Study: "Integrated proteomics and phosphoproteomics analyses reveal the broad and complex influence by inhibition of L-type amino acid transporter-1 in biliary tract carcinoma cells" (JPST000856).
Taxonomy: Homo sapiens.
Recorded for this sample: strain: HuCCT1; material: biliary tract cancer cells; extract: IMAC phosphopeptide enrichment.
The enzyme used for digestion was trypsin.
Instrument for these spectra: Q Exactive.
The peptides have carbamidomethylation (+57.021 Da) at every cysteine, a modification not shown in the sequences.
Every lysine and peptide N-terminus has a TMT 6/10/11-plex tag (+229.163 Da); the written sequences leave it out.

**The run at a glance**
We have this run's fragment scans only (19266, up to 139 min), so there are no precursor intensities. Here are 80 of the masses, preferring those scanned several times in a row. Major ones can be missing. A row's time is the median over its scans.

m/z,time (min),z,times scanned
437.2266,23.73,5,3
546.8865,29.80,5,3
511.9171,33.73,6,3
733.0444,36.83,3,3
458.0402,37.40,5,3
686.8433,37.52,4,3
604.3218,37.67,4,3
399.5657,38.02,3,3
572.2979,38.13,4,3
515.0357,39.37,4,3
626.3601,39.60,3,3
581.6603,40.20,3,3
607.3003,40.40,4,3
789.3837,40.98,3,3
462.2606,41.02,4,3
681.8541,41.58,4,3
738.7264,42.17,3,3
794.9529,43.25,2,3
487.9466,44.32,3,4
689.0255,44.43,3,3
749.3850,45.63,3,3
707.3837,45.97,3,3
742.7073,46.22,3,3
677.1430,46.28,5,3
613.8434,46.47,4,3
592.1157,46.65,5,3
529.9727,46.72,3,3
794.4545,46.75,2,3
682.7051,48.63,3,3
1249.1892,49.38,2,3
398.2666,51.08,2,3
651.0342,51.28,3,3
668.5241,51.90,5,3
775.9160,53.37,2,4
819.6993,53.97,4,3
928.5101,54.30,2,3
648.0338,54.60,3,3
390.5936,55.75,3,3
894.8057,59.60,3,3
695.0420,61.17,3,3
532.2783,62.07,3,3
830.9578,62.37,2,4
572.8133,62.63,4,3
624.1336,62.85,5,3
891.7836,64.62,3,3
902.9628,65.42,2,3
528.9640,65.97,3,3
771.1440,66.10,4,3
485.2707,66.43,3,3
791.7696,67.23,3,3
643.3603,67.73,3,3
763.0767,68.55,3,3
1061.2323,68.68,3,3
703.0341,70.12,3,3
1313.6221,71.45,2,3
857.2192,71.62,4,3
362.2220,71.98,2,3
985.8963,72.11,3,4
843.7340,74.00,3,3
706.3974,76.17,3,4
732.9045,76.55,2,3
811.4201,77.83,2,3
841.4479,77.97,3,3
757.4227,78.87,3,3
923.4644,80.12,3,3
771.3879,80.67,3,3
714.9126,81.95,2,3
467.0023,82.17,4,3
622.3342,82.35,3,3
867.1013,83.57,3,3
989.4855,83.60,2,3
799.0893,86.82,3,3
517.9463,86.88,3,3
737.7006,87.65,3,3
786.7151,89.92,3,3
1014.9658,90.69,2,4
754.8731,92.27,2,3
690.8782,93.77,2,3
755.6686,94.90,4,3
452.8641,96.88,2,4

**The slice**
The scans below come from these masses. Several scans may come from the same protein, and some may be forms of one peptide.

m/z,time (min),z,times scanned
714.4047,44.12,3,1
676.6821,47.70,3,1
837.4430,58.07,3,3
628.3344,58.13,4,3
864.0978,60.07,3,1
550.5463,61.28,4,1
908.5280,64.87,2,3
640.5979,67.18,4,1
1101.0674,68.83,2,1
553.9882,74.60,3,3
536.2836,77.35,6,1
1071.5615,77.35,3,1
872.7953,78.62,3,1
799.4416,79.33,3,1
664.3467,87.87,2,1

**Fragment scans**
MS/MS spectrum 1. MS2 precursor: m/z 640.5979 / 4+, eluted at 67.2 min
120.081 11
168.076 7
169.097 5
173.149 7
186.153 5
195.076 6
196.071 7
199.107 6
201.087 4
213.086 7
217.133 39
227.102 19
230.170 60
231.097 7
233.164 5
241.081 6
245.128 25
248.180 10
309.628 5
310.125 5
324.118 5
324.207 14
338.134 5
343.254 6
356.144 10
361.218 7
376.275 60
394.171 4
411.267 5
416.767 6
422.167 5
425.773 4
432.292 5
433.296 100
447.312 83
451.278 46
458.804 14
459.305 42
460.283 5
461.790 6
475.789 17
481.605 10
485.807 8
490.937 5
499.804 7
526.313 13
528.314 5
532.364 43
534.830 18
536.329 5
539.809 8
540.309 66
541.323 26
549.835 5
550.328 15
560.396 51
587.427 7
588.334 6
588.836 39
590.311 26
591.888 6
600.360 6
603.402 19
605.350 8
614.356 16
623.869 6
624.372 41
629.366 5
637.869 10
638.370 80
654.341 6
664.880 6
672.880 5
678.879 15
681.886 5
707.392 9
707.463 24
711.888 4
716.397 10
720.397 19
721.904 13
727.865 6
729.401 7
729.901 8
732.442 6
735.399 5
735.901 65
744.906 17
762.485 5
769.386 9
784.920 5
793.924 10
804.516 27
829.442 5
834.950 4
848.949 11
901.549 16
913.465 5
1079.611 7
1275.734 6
Annotation:
447.312  y2
230.170  intact tag
376.275  y1
560.396  y3
451.278  b5-H3PO4++
804.516  y5
590.311  b7-H2O++
707.463  y4
614.356  b8-H3PO4++
901.549  b5-H3PO4
550.328  b7-H3PO4++
678.879  b9-H3PO4++
120.081  immonium F
769.386  b10-H2O++
729.901  b10-H3PO4++ isotope
729.401  b10-H3PO4++
499.804  b6-H3PO4++
587.427  b1
727.865  b9++
416.767  b4++
654.341  b8-H2O++
ID: KSTGS(+79.97)PTQETQAPFIAK with an M+1 precursor
Certainty: 95%

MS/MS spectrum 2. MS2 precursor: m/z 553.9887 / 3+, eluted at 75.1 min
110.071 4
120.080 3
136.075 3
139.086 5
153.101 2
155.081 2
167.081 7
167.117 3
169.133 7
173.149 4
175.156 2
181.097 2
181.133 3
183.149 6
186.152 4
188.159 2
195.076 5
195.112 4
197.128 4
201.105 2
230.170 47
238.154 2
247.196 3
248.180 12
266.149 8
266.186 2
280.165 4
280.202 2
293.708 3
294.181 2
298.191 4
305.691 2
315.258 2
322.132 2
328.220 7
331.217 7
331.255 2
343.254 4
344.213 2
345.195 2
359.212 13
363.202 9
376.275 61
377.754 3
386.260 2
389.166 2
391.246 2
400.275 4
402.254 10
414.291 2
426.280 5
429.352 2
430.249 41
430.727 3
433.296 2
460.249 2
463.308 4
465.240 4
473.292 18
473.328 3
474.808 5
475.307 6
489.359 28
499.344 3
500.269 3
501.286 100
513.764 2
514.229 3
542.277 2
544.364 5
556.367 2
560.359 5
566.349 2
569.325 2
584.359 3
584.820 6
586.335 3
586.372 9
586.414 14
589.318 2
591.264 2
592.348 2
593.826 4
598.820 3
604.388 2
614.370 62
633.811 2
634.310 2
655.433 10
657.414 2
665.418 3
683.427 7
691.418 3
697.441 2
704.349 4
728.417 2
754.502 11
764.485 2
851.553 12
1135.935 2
Annotation:
501.286  b3
614.370  b4
376.275  y1
230.170  intact tag
430.249  b2
489.359  y2
473.292  a3
586.414  y3
359.212  b1
851.553  y6-H3PO4
754.502  y5-H3PO4
402.254  a2
655.433  y4-H3PO4
586.372  a4
331.217  a1
328.220  y4-H3PO4++
169.133  int(PV-CO)
426.280  y6-H3PO4++
474.808  y7-H3PO4++
195.112  int(PP)
197.128  int(PV)
293.708  y3++
377.754  y5-H3PO4++
167.117  int(PP-CO)
294.181  int(PPV)
ID: EAALPPVS(+79.97)PLK
Certainty: 99%

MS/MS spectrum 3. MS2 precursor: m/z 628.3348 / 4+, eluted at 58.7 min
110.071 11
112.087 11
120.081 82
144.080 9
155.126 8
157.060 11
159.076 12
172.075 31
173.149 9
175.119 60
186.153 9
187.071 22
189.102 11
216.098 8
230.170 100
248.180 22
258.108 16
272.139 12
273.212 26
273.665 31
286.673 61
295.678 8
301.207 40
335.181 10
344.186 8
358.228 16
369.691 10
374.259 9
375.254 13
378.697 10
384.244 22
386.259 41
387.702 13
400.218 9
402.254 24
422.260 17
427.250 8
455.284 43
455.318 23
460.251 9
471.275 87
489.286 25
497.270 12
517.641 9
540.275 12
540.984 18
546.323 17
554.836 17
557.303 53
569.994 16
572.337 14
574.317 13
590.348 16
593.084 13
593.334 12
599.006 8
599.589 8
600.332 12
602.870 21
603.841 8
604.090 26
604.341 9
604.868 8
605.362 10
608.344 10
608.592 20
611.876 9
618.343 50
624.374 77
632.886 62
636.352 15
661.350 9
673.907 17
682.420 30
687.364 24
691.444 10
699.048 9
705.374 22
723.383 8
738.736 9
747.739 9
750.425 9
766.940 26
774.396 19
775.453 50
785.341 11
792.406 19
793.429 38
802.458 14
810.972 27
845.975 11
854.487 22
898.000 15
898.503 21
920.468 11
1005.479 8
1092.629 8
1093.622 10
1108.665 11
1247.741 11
Annotation:
230.170  intact tag
471.275  b3-H2O
120.081  immonium F
624.374  y9-NH3++
632.886  y9++
175.119  y1
557.303  y5
775.453  y12++
618.343  b4-H2O
455.284  y10+++
301.207  b1
793.429  y7-NH3
682.420  y10++
810.972  y13++
273.212  a1
766.940  y12-NH3++
489.286  b3
402.254  b2
455.318  int(PK)
705.374  b5-H3PO4
854.487  y14++
187.071  int(GE)
384.244  b2-H2O
792.406  b6-H3PO4
540.984  y13+++
422.260  y9+++
673.907  y10-NH3++
569.994  y14+++
258.108  int(AGE)
636.352  b4
802.458  y13-NH3++
159.076  int(SA)
540.275  y5-NH3
920.468  b8-H3PO4
112.087  immonium R-NH3
845.975  y14-NH3++
785.341  b5-H2O
1247.741  y9-NH3
460.251  y4
374.259  a2
216.098  int(SAG)
603.841  prec-H3PO4++++
ID: ATSFS(+79.97)SAGEVPKPRPPSTR
Certainty: 45%
Competing matches: ATSFSS(+79.97)AGEVPKPRPPSTR (35%); ATS(+79.97)FSSAGEVPKPRPPSTR (15%)
These differ only in where the modification sits.

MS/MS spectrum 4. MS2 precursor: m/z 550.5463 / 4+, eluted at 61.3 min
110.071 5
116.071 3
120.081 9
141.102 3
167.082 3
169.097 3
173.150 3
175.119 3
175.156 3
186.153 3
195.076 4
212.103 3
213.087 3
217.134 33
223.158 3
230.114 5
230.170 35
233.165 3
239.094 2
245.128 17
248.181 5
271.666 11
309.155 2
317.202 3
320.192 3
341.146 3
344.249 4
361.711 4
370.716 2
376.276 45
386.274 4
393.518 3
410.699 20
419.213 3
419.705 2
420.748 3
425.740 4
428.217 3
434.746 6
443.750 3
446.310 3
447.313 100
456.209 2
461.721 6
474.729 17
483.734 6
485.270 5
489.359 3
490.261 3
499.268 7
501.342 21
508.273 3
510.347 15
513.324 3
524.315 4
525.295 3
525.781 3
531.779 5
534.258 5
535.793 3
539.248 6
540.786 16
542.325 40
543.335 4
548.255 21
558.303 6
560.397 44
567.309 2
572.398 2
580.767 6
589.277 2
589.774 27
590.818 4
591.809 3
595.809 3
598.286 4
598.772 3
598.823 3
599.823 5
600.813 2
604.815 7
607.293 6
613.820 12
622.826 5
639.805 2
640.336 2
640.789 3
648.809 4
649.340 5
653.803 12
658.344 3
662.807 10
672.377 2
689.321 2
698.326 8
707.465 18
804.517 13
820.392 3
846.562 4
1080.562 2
Annotation:
447.313  y2
376.276  y1
560.397  y3
542.325  b3-H3PO4
230.170  intact tag
217.134  int(PF-CO)
589.774  b8-H2O++
548.255  b7++
410.699  b5-H2O++
707.465  y4
474.729  b6-H2O++
245.128  int(PF)
804.517  y5
653.803  b9-H2O++
613.820  b9-H3PO4++
271.666  b3-H3PO4++
662.807  b9++
120.081  immonium F
698.326  b10++
499.268  b7-H3PO4++
539.248  b7-H2O++
483.734  b6++
434.746  b6-H3PO4++
649.340  b10-H3PO4++
230.114  int(TQ)
386.274  b1
169.097  int(AP)
141.102  int(AP-CO)
820.392  b12++
320.192  b4-H3PO4++
212.103  int(TQ-H2O)
456.209  int(PTQE)
419.705  b5++
689.321  b10-H2O++
370.716  b5-H3PO4++
672.377  y10-H2O++
ID: RSS(+79.97)PTQETQAPFIAK
Certainty: 85%
Competing matches: RS(+79.97)SPTQETQAPFIAK (10%)
These differ only in where the modification sits.

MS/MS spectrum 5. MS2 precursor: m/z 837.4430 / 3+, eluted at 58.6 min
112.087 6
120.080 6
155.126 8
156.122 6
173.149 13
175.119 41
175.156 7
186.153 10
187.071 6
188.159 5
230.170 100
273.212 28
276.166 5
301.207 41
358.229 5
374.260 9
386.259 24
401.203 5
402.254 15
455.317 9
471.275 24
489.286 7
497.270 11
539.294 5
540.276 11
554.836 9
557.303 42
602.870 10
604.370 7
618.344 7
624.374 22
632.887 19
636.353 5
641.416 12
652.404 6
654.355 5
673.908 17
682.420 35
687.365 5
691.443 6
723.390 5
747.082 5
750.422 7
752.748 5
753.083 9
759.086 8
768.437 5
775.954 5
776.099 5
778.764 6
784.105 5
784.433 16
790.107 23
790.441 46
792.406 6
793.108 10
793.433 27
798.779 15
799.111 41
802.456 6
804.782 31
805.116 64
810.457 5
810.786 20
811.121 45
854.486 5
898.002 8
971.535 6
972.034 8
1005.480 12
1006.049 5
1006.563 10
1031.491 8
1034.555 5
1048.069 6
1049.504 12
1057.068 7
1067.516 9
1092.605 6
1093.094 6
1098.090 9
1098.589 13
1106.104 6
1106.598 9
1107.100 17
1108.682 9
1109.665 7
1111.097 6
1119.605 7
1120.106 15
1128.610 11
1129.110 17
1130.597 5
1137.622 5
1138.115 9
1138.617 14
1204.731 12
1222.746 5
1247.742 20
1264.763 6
Annotation:
230.170  intact tag
805.116  prec-H3PO4+++ isotope
557.303  y5
301.207  b1
175.119  y1
682.420  y10++
804.782  prec-H3PO4+++
273.212  a1
793.433  y7-NH3
471.275  b3-H2O
624.374  y9-NH3++
1247.742  y9-NH3
632.887  y9++
673.908  y10-NH3++
402.254  b2
1120.106  b18-H3PO4++ isotope
1049.504  b9-H3PO4
540.276  y5-NH3
374.260  a2
618.344  b4-H2O
1119.605  b18-H3PO4++
489.286  b3
120.080  immonium F
792.406  b6-H3PO4
1264.763  y9
112.087  immonium R-NH3
802.456  y13-NH3++
276.166  y2
810.457  y7
854.486  y14++
1006.049  y17-H3PO4++
539.294  y5-H2O
636.353  b4
ID: ATSFS(+79.97)SAGEVPKPRPPSTR
Certainty: 50%
Competing matches: ATSFSS(+79.97)AGEVPKPRPPSTR (40%); ATS(+79.97)FSSAGEVPKPRPPSTR (10%)
These differ only in where the modification sits.

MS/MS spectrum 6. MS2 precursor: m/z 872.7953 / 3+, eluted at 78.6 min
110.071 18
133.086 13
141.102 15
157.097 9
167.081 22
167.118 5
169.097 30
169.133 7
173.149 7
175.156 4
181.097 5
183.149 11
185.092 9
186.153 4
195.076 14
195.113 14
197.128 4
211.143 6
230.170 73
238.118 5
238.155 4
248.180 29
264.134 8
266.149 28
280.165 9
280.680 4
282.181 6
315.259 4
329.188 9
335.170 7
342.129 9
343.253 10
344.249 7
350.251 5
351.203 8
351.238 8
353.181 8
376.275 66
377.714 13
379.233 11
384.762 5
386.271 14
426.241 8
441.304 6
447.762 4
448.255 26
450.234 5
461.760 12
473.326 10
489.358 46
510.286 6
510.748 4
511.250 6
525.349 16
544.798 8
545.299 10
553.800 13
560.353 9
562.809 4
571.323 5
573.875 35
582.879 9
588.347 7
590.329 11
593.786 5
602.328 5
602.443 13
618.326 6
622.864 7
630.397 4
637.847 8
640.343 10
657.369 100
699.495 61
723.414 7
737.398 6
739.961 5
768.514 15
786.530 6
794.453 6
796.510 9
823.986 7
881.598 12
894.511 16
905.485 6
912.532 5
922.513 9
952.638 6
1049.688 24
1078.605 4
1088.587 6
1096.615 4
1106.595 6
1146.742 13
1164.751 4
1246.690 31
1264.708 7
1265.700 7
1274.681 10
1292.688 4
Annotation:
657.369  b4-H3PO4
230.170  intact tag
376.275  y1
699.495  y4
489.358  y2
573.875  y9-H3PO4++
169.097  int(PA)
266.149  int(PPA)
1049.688  y8-H3PO4
167.081  int(PS-H2O)
525.349  y8-H3PO4++
768.514  y5-H3PO4
141.102  int(PA-CO)
195.113  int(PP)
386.271  b1
553.800  b9-H3PO4++
377.714  b5-H3PO4++
602.443  y3
1146.742  y9-H3PO4
881.598  y6-H3PO4
461.760  b7-H3PO4++
183.149  int(PI-CO)
379.233  int(PPAI)
1274.681  b11-H3PO4
157.097  int(PS-CO)
185.092  int(PS)
922.513  b7-H3PO4
560.353  a3
329.188  b4-H3PO4++
353.181  int(PAPS)
637.847  b11-H3PO4++
426.241  b6-H3PO4++
588.347  b3
622.864  y9++
211.143  int(PI)
441.304  y6-H3PO4++
282.181  int(PAI)
510.286  b8-H3PO4++
511.250  b7++ isotope
952.638  y7-H3PO4
1106.595  b9-H3PO4
384.762  y5-H3PO4++
450.234  int(PPAPS)
593.786  b9-H2O++
571.323  b3-NH3
167.118  int(PP-CO)
350.251  y4++
602.328  b10-H3PO4++
510.748  b7++
ID: RMAS(+79.97)PPAPSPAPPAIS(+79.97)PIIK
Certainty: 99%

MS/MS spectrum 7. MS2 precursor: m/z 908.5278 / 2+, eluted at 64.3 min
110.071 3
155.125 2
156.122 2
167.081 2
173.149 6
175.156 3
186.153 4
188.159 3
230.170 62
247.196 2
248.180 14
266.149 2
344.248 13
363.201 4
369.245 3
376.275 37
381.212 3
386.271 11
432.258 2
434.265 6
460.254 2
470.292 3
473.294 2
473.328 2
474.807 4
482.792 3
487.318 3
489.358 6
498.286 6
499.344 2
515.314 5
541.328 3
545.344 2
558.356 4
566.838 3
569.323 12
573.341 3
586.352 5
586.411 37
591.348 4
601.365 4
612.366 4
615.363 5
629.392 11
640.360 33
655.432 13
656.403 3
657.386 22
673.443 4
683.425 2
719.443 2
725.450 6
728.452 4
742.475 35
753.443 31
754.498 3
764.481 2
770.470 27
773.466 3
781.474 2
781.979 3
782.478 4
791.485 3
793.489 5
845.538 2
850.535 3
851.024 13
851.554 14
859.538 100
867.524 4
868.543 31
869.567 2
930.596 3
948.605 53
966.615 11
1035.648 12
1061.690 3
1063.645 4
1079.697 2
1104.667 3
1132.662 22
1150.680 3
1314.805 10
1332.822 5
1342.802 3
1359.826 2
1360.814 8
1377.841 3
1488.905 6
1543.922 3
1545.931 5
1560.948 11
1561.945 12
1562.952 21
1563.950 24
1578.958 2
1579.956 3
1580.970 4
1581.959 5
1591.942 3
Compared with scan 2, the neutral mass is about 156.10 Da heavier. The peaks in common include that scan's y1, y2 and y3. Shifted by that mass: that scan's b1 to 515.314 (b2 here), b2 to 586.352 (b3 here), b3 to 657.386 (b4 here), b4 to 770.470 (b5 here).
Annotation:
859.538  prec-H3PO4++
230.170  intact tag
948.605  y7-H3PO4
376.275  y1
586.411  y3
742.475  a5
640.360  b4-NH3
753.443  b5-NH3
770.470  b5
657.386  b4
1132.662  b9-H3PO4
851.554  y6-H3PO4
655.432  y4-H3PO4
1035.648  a8
569.323  b3-NH3
386.271  b1
629.392  a4
434.265  b6++
489.358  y2
498.286  b2-NH3
515.314  b2
586.352  b3
615.363  b10-H3PO4++
867.524  b6
474.807  y7-H3PO4++
1063.645  b8
558.356  a3
566.838  b9-H3PO4++
487.318  a2
754.498  y5-H3PO4
482.792  b7++
1342.802  b11-H3PO4
1061.690  y8-H3PO4
ID: REAALPPVS(+79.97)PLK
Certainty: 99%

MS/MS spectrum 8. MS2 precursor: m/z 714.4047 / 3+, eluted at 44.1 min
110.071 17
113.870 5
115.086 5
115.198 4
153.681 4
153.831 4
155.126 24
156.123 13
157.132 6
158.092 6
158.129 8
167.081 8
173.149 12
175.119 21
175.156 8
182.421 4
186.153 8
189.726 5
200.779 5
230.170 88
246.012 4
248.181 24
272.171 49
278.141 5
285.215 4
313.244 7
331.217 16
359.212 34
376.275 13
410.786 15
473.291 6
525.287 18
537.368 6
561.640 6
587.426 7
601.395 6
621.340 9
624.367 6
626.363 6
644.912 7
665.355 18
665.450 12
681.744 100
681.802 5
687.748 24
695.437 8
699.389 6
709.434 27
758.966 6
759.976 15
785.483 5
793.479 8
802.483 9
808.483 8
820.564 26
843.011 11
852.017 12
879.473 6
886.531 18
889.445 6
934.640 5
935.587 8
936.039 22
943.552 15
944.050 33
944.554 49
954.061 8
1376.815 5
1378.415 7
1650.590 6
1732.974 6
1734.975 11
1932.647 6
Annotation:
681.744  prec-H3PO4+++
230.170  intact tag
272.171  y2
709.434  b6++
175.119  y1
886.531  b10-H3PO4++
852.017  b9++
843.011  b9-H2O++
802.483  b8++
793.479  b8-H2O++
644.912  b5++
587.426  b1
601.395  b4++
758.966  b7++
158.092  y1-NH3
626.363  y6-H3PO4
537.368  b3++
ID: KKEQSEVSVS(+79.97)PR
Certainty: 95%

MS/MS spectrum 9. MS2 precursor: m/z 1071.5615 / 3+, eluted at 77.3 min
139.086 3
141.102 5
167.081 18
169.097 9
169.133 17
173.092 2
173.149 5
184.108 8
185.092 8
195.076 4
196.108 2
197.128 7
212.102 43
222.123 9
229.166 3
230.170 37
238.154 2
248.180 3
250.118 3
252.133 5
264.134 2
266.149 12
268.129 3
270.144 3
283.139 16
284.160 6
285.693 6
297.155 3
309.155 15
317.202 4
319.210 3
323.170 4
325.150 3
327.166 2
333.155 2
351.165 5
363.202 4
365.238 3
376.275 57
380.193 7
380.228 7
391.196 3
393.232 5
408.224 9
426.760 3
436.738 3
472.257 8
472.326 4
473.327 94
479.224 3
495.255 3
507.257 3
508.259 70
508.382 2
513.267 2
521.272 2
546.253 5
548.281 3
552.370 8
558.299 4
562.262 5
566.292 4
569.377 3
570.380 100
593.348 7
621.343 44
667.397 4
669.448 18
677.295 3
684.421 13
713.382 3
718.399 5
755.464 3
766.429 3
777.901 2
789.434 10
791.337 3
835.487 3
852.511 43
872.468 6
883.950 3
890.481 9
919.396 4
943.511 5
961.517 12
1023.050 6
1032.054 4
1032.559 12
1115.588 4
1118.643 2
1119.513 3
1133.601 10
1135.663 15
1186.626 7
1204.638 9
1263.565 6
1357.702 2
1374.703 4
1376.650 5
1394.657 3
Annotation:
570.380  y3
473.327  y2
508.259  b2
376.275  y1
621.343  b3
212.102  int(PN)
852.511  y6
230.170  intact tag
167.081  int(PS-H2O)
169.133  int(PV-CO)
283.139  int(PAN)
309.155  int(PNP)
1135.663  y9
684.421  y4
1032.559  b8
961.517  b7
266.149  int(VPS-H2O)
789.434  b5
1133.601  b9
408.224  int(PNPV)
890.481  b6
1204.638  b10
169.097  int(PA)
184.108  int(PN-CO)
552.370  y3-H2O
185.092  int(PS)
1186.626  b10-H2O
593.348  a3
197.128  int(PV)
380.193  int(PANP)
872.468  b6-H2O
284.160  int(VPS)
285.693  y3++
252.133  int(PAT-H2O)
943.511  b7-H2O
141.102  int(PA-CO)
718.399  b4
393.232  b1
1115.588  b9-H2O
667.397  y4-NH3
1374.703  b12-H3PO4
566.292  int(PSVPAN)
755.464  y5
426.760  y6++
835.487  y6-NH3
365.238  a1
507.257  int(PTPNP)
270.144  int(PAT)
173.092  int(AT)
1118.643  y9-NH3
513.267  int(PATAAT)
ID: YDIPATAATATS(+79.97)PTPNPVPSVPANPPK
Certainty: 65%
Competing matches: YDIPATAATATSPT(+79.97)PNPVPSVPANPPK (25%); YDIPATAATAT(+79.97)SPTPNPVPSVPANPPK (10%)
These differ only in where the modification sits.

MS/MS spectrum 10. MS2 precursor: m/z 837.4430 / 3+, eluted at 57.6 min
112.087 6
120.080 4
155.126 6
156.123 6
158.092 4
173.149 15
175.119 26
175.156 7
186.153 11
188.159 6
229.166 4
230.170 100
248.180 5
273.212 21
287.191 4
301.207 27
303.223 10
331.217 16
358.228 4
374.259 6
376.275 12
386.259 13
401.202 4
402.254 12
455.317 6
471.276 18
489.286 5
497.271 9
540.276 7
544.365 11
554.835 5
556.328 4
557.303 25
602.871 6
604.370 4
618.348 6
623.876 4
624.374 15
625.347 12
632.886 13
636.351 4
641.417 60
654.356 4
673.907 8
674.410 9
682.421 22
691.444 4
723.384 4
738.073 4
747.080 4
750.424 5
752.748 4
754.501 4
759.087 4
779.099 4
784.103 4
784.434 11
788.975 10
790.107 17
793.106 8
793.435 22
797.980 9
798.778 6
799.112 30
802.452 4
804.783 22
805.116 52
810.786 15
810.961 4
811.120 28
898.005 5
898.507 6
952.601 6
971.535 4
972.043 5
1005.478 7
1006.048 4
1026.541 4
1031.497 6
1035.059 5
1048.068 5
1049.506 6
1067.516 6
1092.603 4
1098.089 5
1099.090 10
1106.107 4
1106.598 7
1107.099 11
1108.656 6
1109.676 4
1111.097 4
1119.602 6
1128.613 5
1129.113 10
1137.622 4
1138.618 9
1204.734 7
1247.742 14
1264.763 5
Annotation:
230.170  intact tag
805.116  prec-H3PO4+++ isotope
301.207  b1
175.119  y1
557.303  y5
682.421  y10++
804.783  prec-H3PO4+++
793.435  y7-NH3
273.212  a1
471.276  b3-H2O
624.374  y9-NH3++
1247.742  y9-NH3
632.886  y9++
402.254  b2
674.410  y10-NH3++ isotope
673.907  y10-NH3++
540.276  y5-NH3
1049.506  b9-H3PO4
618.348  b4-H2O
374.259  a2
112.087  immonium R-NH3
489.286  b3
1264.763  y9
636.351  b4
120.080  immonium F
158.092  y1-NH3
802.452  y13-NH3++
1006.048  y17-H3PO4++
723.384  b5
623.876  y9-H2O++
ID: ATSFSS(+79.97)AGEVPKPRPPSTR
Certainty: 85%
Competing matches: ATSFS(+79.97)SAGEVPKPRPPSTR (10%)
These differ only in where the modification sits.

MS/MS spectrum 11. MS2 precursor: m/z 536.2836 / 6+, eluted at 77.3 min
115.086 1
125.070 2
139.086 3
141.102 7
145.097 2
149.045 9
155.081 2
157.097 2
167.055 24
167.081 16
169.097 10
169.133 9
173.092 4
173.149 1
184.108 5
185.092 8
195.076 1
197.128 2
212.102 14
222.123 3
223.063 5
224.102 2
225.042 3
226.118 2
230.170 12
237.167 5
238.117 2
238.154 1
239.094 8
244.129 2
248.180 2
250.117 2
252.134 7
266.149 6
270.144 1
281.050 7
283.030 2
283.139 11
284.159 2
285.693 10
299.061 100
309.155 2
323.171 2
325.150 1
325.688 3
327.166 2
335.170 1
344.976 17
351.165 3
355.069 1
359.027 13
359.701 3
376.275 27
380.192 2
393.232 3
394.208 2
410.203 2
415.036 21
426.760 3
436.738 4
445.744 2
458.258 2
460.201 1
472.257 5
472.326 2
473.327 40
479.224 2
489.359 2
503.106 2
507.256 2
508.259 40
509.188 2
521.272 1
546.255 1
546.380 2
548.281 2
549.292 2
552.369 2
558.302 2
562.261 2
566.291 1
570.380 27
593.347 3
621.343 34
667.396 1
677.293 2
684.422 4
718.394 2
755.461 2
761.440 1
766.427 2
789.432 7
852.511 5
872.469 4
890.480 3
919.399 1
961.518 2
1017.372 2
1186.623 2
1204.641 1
Annotation:
508.259  b2
473.327  y2
621.343  b3
570.380  y3
376.275  y1
230.170  intact tag
283.139  int(PAN)
285.693  y3++
789.432  b5
252.134  int(PAT-H2O)
266.149  int(VPS-H2O)
237.167  y2++
852.511  y6
872.469  b6-H2O
684.422  y4
593.347  a3
426.760  y6++
393.232  b1
890.480  b6
284.159  int(VPS)
552.369  y3-H2O
507.256  int(PTPNP)
226.118  int(ATA-H2O)
309.155  int(PNP)
1186.623  b10-H2O
755.461  y5
961.518  b7
410.203  int(PTPN)
380.192  int(PANP)
718.394  b4
244.129  int(ATA)
566.291  int(PSVPAN)
270.144  int(PAT)
667.396  y4-NH3
761.440  a5
1204.641  b10
ID: YDIPATAATATS(+79.97)PTPNPVPSVPANPPK
Certainty: 50%
Competing matches: YDIPATAATATSPT(+79.97)PNPVPSVPANPPK (25%); YDIPATAATATSPTPNPVPS(+79.97)VPANPPK (10%); YDIPATAATAT(+79.97)SPTPNPVPSVPANPPK (5%)
These differ only in where the modification sits.

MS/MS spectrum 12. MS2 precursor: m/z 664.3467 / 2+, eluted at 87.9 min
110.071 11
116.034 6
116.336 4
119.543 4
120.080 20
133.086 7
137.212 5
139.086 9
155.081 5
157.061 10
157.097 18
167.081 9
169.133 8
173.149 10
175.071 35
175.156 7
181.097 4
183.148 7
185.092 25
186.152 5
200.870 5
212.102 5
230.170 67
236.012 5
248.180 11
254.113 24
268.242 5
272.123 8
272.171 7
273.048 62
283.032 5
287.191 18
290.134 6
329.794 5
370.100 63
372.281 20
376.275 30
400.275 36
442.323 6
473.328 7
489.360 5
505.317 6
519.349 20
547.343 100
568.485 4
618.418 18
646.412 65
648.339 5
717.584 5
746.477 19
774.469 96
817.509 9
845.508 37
Annotation:
547.343  b3
774.469  b5
230.170  intact tag
646.412  b4
370.100  y3
273.048  y2
845.508  b6
400.275  b2
175.071  y2-H3PO4
519.349  a3
120.080  immonium F
372.281  a2
746.477  a5
618.418  a4
287.191  b1
817.509  a6
272.123  y3-H3PO4
ID: GLFVQALPS(+79.97)S
Certainty: 60%
Competing matches: GLFVQALPSS(+79.97) (40%)
These differ only in where the modification sits.

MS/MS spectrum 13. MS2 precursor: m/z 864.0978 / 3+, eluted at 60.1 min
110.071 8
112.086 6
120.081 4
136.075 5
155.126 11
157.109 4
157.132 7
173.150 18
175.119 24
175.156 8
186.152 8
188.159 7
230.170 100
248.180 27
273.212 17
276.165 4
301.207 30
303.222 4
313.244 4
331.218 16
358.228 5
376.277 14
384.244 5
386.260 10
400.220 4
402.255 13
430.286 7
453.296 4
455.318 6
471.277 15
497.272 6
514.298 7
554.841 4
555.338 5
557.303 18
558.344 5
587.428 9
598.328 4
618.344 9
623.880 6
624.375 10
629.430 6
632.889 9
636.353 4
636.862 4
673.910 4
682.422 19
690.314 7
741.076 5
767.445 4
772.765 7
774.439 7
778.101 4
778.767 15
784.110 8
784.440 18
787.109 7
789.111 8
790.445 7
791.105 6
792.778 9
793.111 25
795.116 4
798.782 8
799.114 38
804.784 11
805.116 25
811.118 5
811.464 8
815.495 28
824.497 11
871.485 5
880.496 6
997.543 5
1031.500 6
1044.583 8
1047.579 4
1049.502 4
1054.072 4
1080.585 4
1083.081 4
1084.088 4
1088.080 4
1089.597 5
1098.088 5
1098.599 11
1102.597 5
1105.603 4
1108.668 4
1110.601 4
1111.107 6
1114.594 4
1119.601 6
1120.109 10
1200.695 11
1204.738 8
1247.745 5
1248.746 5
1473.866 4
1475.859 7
Against scan 10, the neutral mass is about 79.96 Da heavier. Shared peaks include that scan's b1, b2, b4, y1, y5, y9++ and y10++.
Annotation:
230.170  intact tag
301.207  b1
175.119  y1
682.422  y10++
557.303  y5
273.212  a1
471.277  b3-H2O
402.255  b2
624.375  y9-NH3++
632.889  y9++
618.344  b4-H2O
1475.859  y11-NH3
112.086  immonium R-NH3
623.880  y9-H2O++
1248.746  y9-NH3 isotope
384.244  b2-H2O
1247.745  y9-NH3
673.910  y10-NH3++
636.353  b4
120.081  immonium F
276.165  y2
157.109  y1-H2O
ID: ATSFS(+79.97)S(+79.97)AGEVPKPRPPSTR
Certainty: 70%
Competing matches: ATS(+79.97)FSS(+79.97)AGEVPKPRPPSTR (10%); ATS(+79.97)FS(+79.97)SAGEVPKPRPPSTR (10%)
These differ only in where the modification sits.

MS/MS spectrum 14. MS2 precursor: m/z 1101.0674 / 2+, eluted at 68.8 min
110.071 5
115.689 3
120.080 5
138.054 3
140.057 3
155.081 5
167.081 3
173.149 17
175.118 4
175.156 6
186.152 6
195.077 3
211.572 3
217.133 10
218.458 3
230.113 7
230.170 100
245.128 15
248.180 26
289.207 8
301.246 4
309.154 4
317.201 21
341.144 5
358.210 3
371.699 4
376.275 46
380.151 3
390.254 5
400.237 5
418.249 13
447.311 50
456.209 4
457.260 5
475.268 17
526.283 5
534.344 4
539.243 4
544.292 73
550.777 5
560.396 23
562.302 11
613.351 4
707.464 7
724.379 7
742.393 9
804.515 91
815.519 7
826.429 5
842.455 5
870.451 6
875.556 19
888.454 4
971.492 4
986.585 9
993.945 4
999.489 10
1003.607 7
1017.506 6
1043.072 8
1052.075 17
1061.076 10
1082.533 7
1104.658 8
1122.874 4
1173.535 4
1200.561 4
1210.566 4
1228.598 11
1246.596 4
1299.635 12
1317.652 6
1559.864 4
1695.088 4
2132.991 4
Annotation:
230.170  intact tag
804.515  y5
544.292  b4-H3PO4
447.311  y2
376.275  y1
560.396  y3
317.201  b1
875.556  y6
475.268  b3
1052.075  prec-H3PO4++
245.128  int(PF)
418.249  b2
1299.635  b11-H3PO4
1228.598  b10-H3PO4
217.133  int(PF-CO)
999.489  b8-H3PO4
742.393  b6-H3PO4
986.585  y7-NH3
1104.658  y8
289.207  a1
707.464  y4
1003.607  y7
230.113  int(TQ)
870.451  b7-H3PO4
390.254  a2
400.237  b2-H2O
457.260  b3-H2O
120.080  immonium F
1559.864  y12
456.209  int(PTQE)
358.210  int(PFI)
ID: STGS(+79.97)PTQETQAPFIAK
Certainty: 70%
Competing matches: STGSPT(+79.97)QETQAPFIAK (25%)
These differ only in where the modification sits.

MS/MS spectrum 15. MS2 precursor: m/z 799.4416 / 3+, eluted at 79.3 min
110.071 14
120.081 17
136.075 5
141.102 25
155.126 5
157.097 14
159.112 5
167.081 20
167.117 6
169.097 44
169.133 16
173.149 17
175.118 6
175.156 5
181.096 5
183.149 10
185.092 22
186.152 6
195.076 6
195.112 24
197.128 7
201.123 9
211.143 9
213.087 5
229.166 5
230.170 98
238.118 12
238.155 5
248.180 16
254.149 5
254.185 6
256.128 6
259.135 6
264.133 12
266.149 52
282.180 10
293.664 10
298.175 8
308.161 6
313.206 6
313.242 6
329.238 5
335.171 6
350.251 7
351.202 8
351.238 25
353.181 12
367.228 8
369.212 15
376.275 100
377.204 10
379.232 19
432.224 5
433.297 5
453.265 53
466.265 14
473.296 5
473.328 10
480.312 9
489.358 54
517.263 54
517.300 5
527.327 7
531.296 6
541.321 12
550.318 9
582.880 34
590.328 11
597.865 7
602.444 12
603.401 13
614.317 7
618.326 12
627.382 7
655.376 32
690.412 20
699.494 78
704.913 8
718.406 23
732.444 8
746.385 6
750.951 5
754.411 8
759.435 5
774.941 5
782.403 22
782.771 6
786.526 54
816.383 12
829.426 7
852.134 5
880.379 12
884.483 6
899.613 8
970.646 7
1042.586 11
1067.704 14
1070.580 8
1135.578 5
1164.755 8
Against scan 6, the neutral mass is about 220.06 Da lighter. Recurring here: that scan's y1, y2, y3, y4 and y4++.
Annotation:
376.275  y1
230.170  intact tag
699.494  y4
786.526  y5
489.358  y2
517.263  b3-H3PO4
266.149  int(PPA)
582.880  y9++
782.403  b6-H3PO4
379.232  int(PPAI)
369.212  int(PAIS)
466.265  int(PPAIS)
1067.704  y8
880.379  b6
816.383  b6-CH4SO
238.118  int(APS-H2O)
602.444  y3
353.181  int(PAPS)
377.204  b1
282.180  int(PAI)
899.613  y6
298.175  int(ISP)
1164.755  y9
350.251  y4++
614.317  b4-H3PO4
970.646  y7
256.128  int(APS)
ID: M(+15.99)AS(+79.97)PPAPSPAPPAISPIIK
Certainty: 99%

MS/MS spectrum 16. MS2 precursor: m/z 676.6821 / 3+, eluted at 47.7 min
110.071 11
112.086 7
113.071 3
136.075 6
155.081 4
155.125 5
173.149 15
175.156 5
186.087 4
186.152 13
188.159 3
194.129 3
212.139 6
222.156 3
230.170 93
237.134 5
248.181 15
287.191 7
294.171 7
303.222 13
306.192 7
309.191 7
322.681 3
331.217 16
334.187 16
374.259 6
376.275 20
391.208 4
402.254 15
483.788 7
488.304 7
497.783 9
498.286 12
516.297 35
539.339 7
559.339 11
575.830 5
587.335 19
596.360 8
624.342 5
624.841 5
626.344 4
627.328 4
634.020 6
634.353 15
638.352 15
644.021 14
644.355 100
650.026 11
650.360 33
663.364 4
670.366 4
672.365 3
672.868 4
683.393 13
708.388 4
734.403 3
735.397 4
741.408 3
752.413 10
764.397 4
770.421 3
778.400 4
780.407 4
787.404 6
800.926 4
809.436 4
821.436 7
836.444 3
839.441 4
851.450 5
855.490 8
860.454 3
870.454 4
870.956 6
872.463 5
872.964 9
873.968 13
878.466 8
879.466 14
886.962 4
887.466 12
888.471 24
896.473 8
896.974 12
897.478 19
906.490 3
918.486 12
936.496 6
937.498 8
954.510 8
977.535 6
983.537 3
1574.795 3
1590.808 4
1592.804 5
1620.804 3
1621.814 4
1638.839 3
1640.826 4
Annotation:
644.355  b5
230.170  intact tag
516.297  b3
376.275  y1
587.335  b4
331.217  b1
402.254  b2
644.021  prec-H3PO4+++
303.222  a1
683.393  y4
498.286  b3-H2O
559.339  a4
752.413  y5-H2O
497.783  b8++
596.360  y3
539.339  y2
488.304  a3
112.086  immonium R-NH3
821.436  b7-NH3
936.496  y7-H3PO4
374.259  a2
977.535  b8-NH3
136.075  immonium Y
624.841  b11-H3PO4++ isotope
624.342  b11-H3PO4++
626.344  b5-H2O
672.868  y11-H3PO4++ isotope
839.441  y6-H3PO4
627.328  b5-NH3
741.408  b6
770.421  y5
672.365  y11-H3PO4++
ID: TANAGPPRPS(+79.97)SSGYK
Certainty: 65%
Competing matches: TANAGPPRPSS(+79.97)SGYK (35%)
These differ only in where the modification sits.

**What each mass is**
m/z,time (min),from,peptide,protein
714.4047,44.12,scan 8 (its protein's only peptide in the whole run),KKEQSEVSVS(+79.97)PR,RSRC2 (rests on one peptide)
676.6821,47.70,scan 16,TANAGPPRPS(+79.97)SSGYK (site uncertain),ZNF185
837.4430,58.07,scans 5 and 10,ATSFSS(+79.97)AGEVPKPRPPSTR (site uncertain),ZNF185
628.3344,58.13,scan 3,ATSFS(+79.97)SAGEVPKPRPPSTR (site uncertain),ZNF185
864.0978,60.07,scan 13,ATSFS(+79.97)S(+79.97)AGEVPKPRPPSTR (site uncertain),ZNF185
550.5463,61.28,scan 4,RSS(+79.97)PTQETQAPFIAK (site uncertain),a variant or close relative of ZNF185
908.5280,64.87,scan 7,REAALPPVS(+79.97)PLK,EIF4G1
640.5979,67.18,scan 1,KSTGS(+79.97)PTQETQAPFIAK with an M+1 precursor,a variant or close relative of ZNF185
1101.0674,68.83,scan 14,STGS(+79.97)PTQETQAPFIAK (site uncertain),a variant or close relative of ZNF185
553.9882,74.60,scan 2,EAALPPVS(+79.97)PLK,EIF4G1
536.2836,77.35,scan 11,YDIPATAATATS(+79.97)PTPNPVPSVPANPPK (site uncertain),HCFC1
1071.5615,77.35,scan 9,YDIPATAATATS(+79.97)PTPNPVPSVPANPPK (site uncertain),HCFC1
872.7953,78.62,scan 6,RMAS(+79.97)PPAPSPAPPAIS(+79.97)PIIK,CDC42EP1
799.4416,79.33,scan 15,M(+15.99)AS(+79.97)PPAPSPAPPAISPIIK,CDC42EP1
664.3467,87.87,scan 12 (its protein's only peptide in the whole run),GLFVQALPS(+79.97)S (site uncertain),RFX1 (rests on one peptide)

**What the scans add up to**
- Scans 1, 3, 4, 5, 10, 13, 14 and 16: 5 peptides of Zinc finger protein 185 (ZNF185, O15231) or of its close relatives.
- Scans 2 and 7: 2 peptides of Eukaryotic translation initiation factor 4 gamma 1 (EIF4G1, Q04637). These scans cover residues 1223-1234 of its 1599 residues.
- Scans 6 and 15: 2 peptides of Cdc42 effector protein 1 (CDC42EP1, Q00587). These scans cover residues 98-117 of its 391 residues.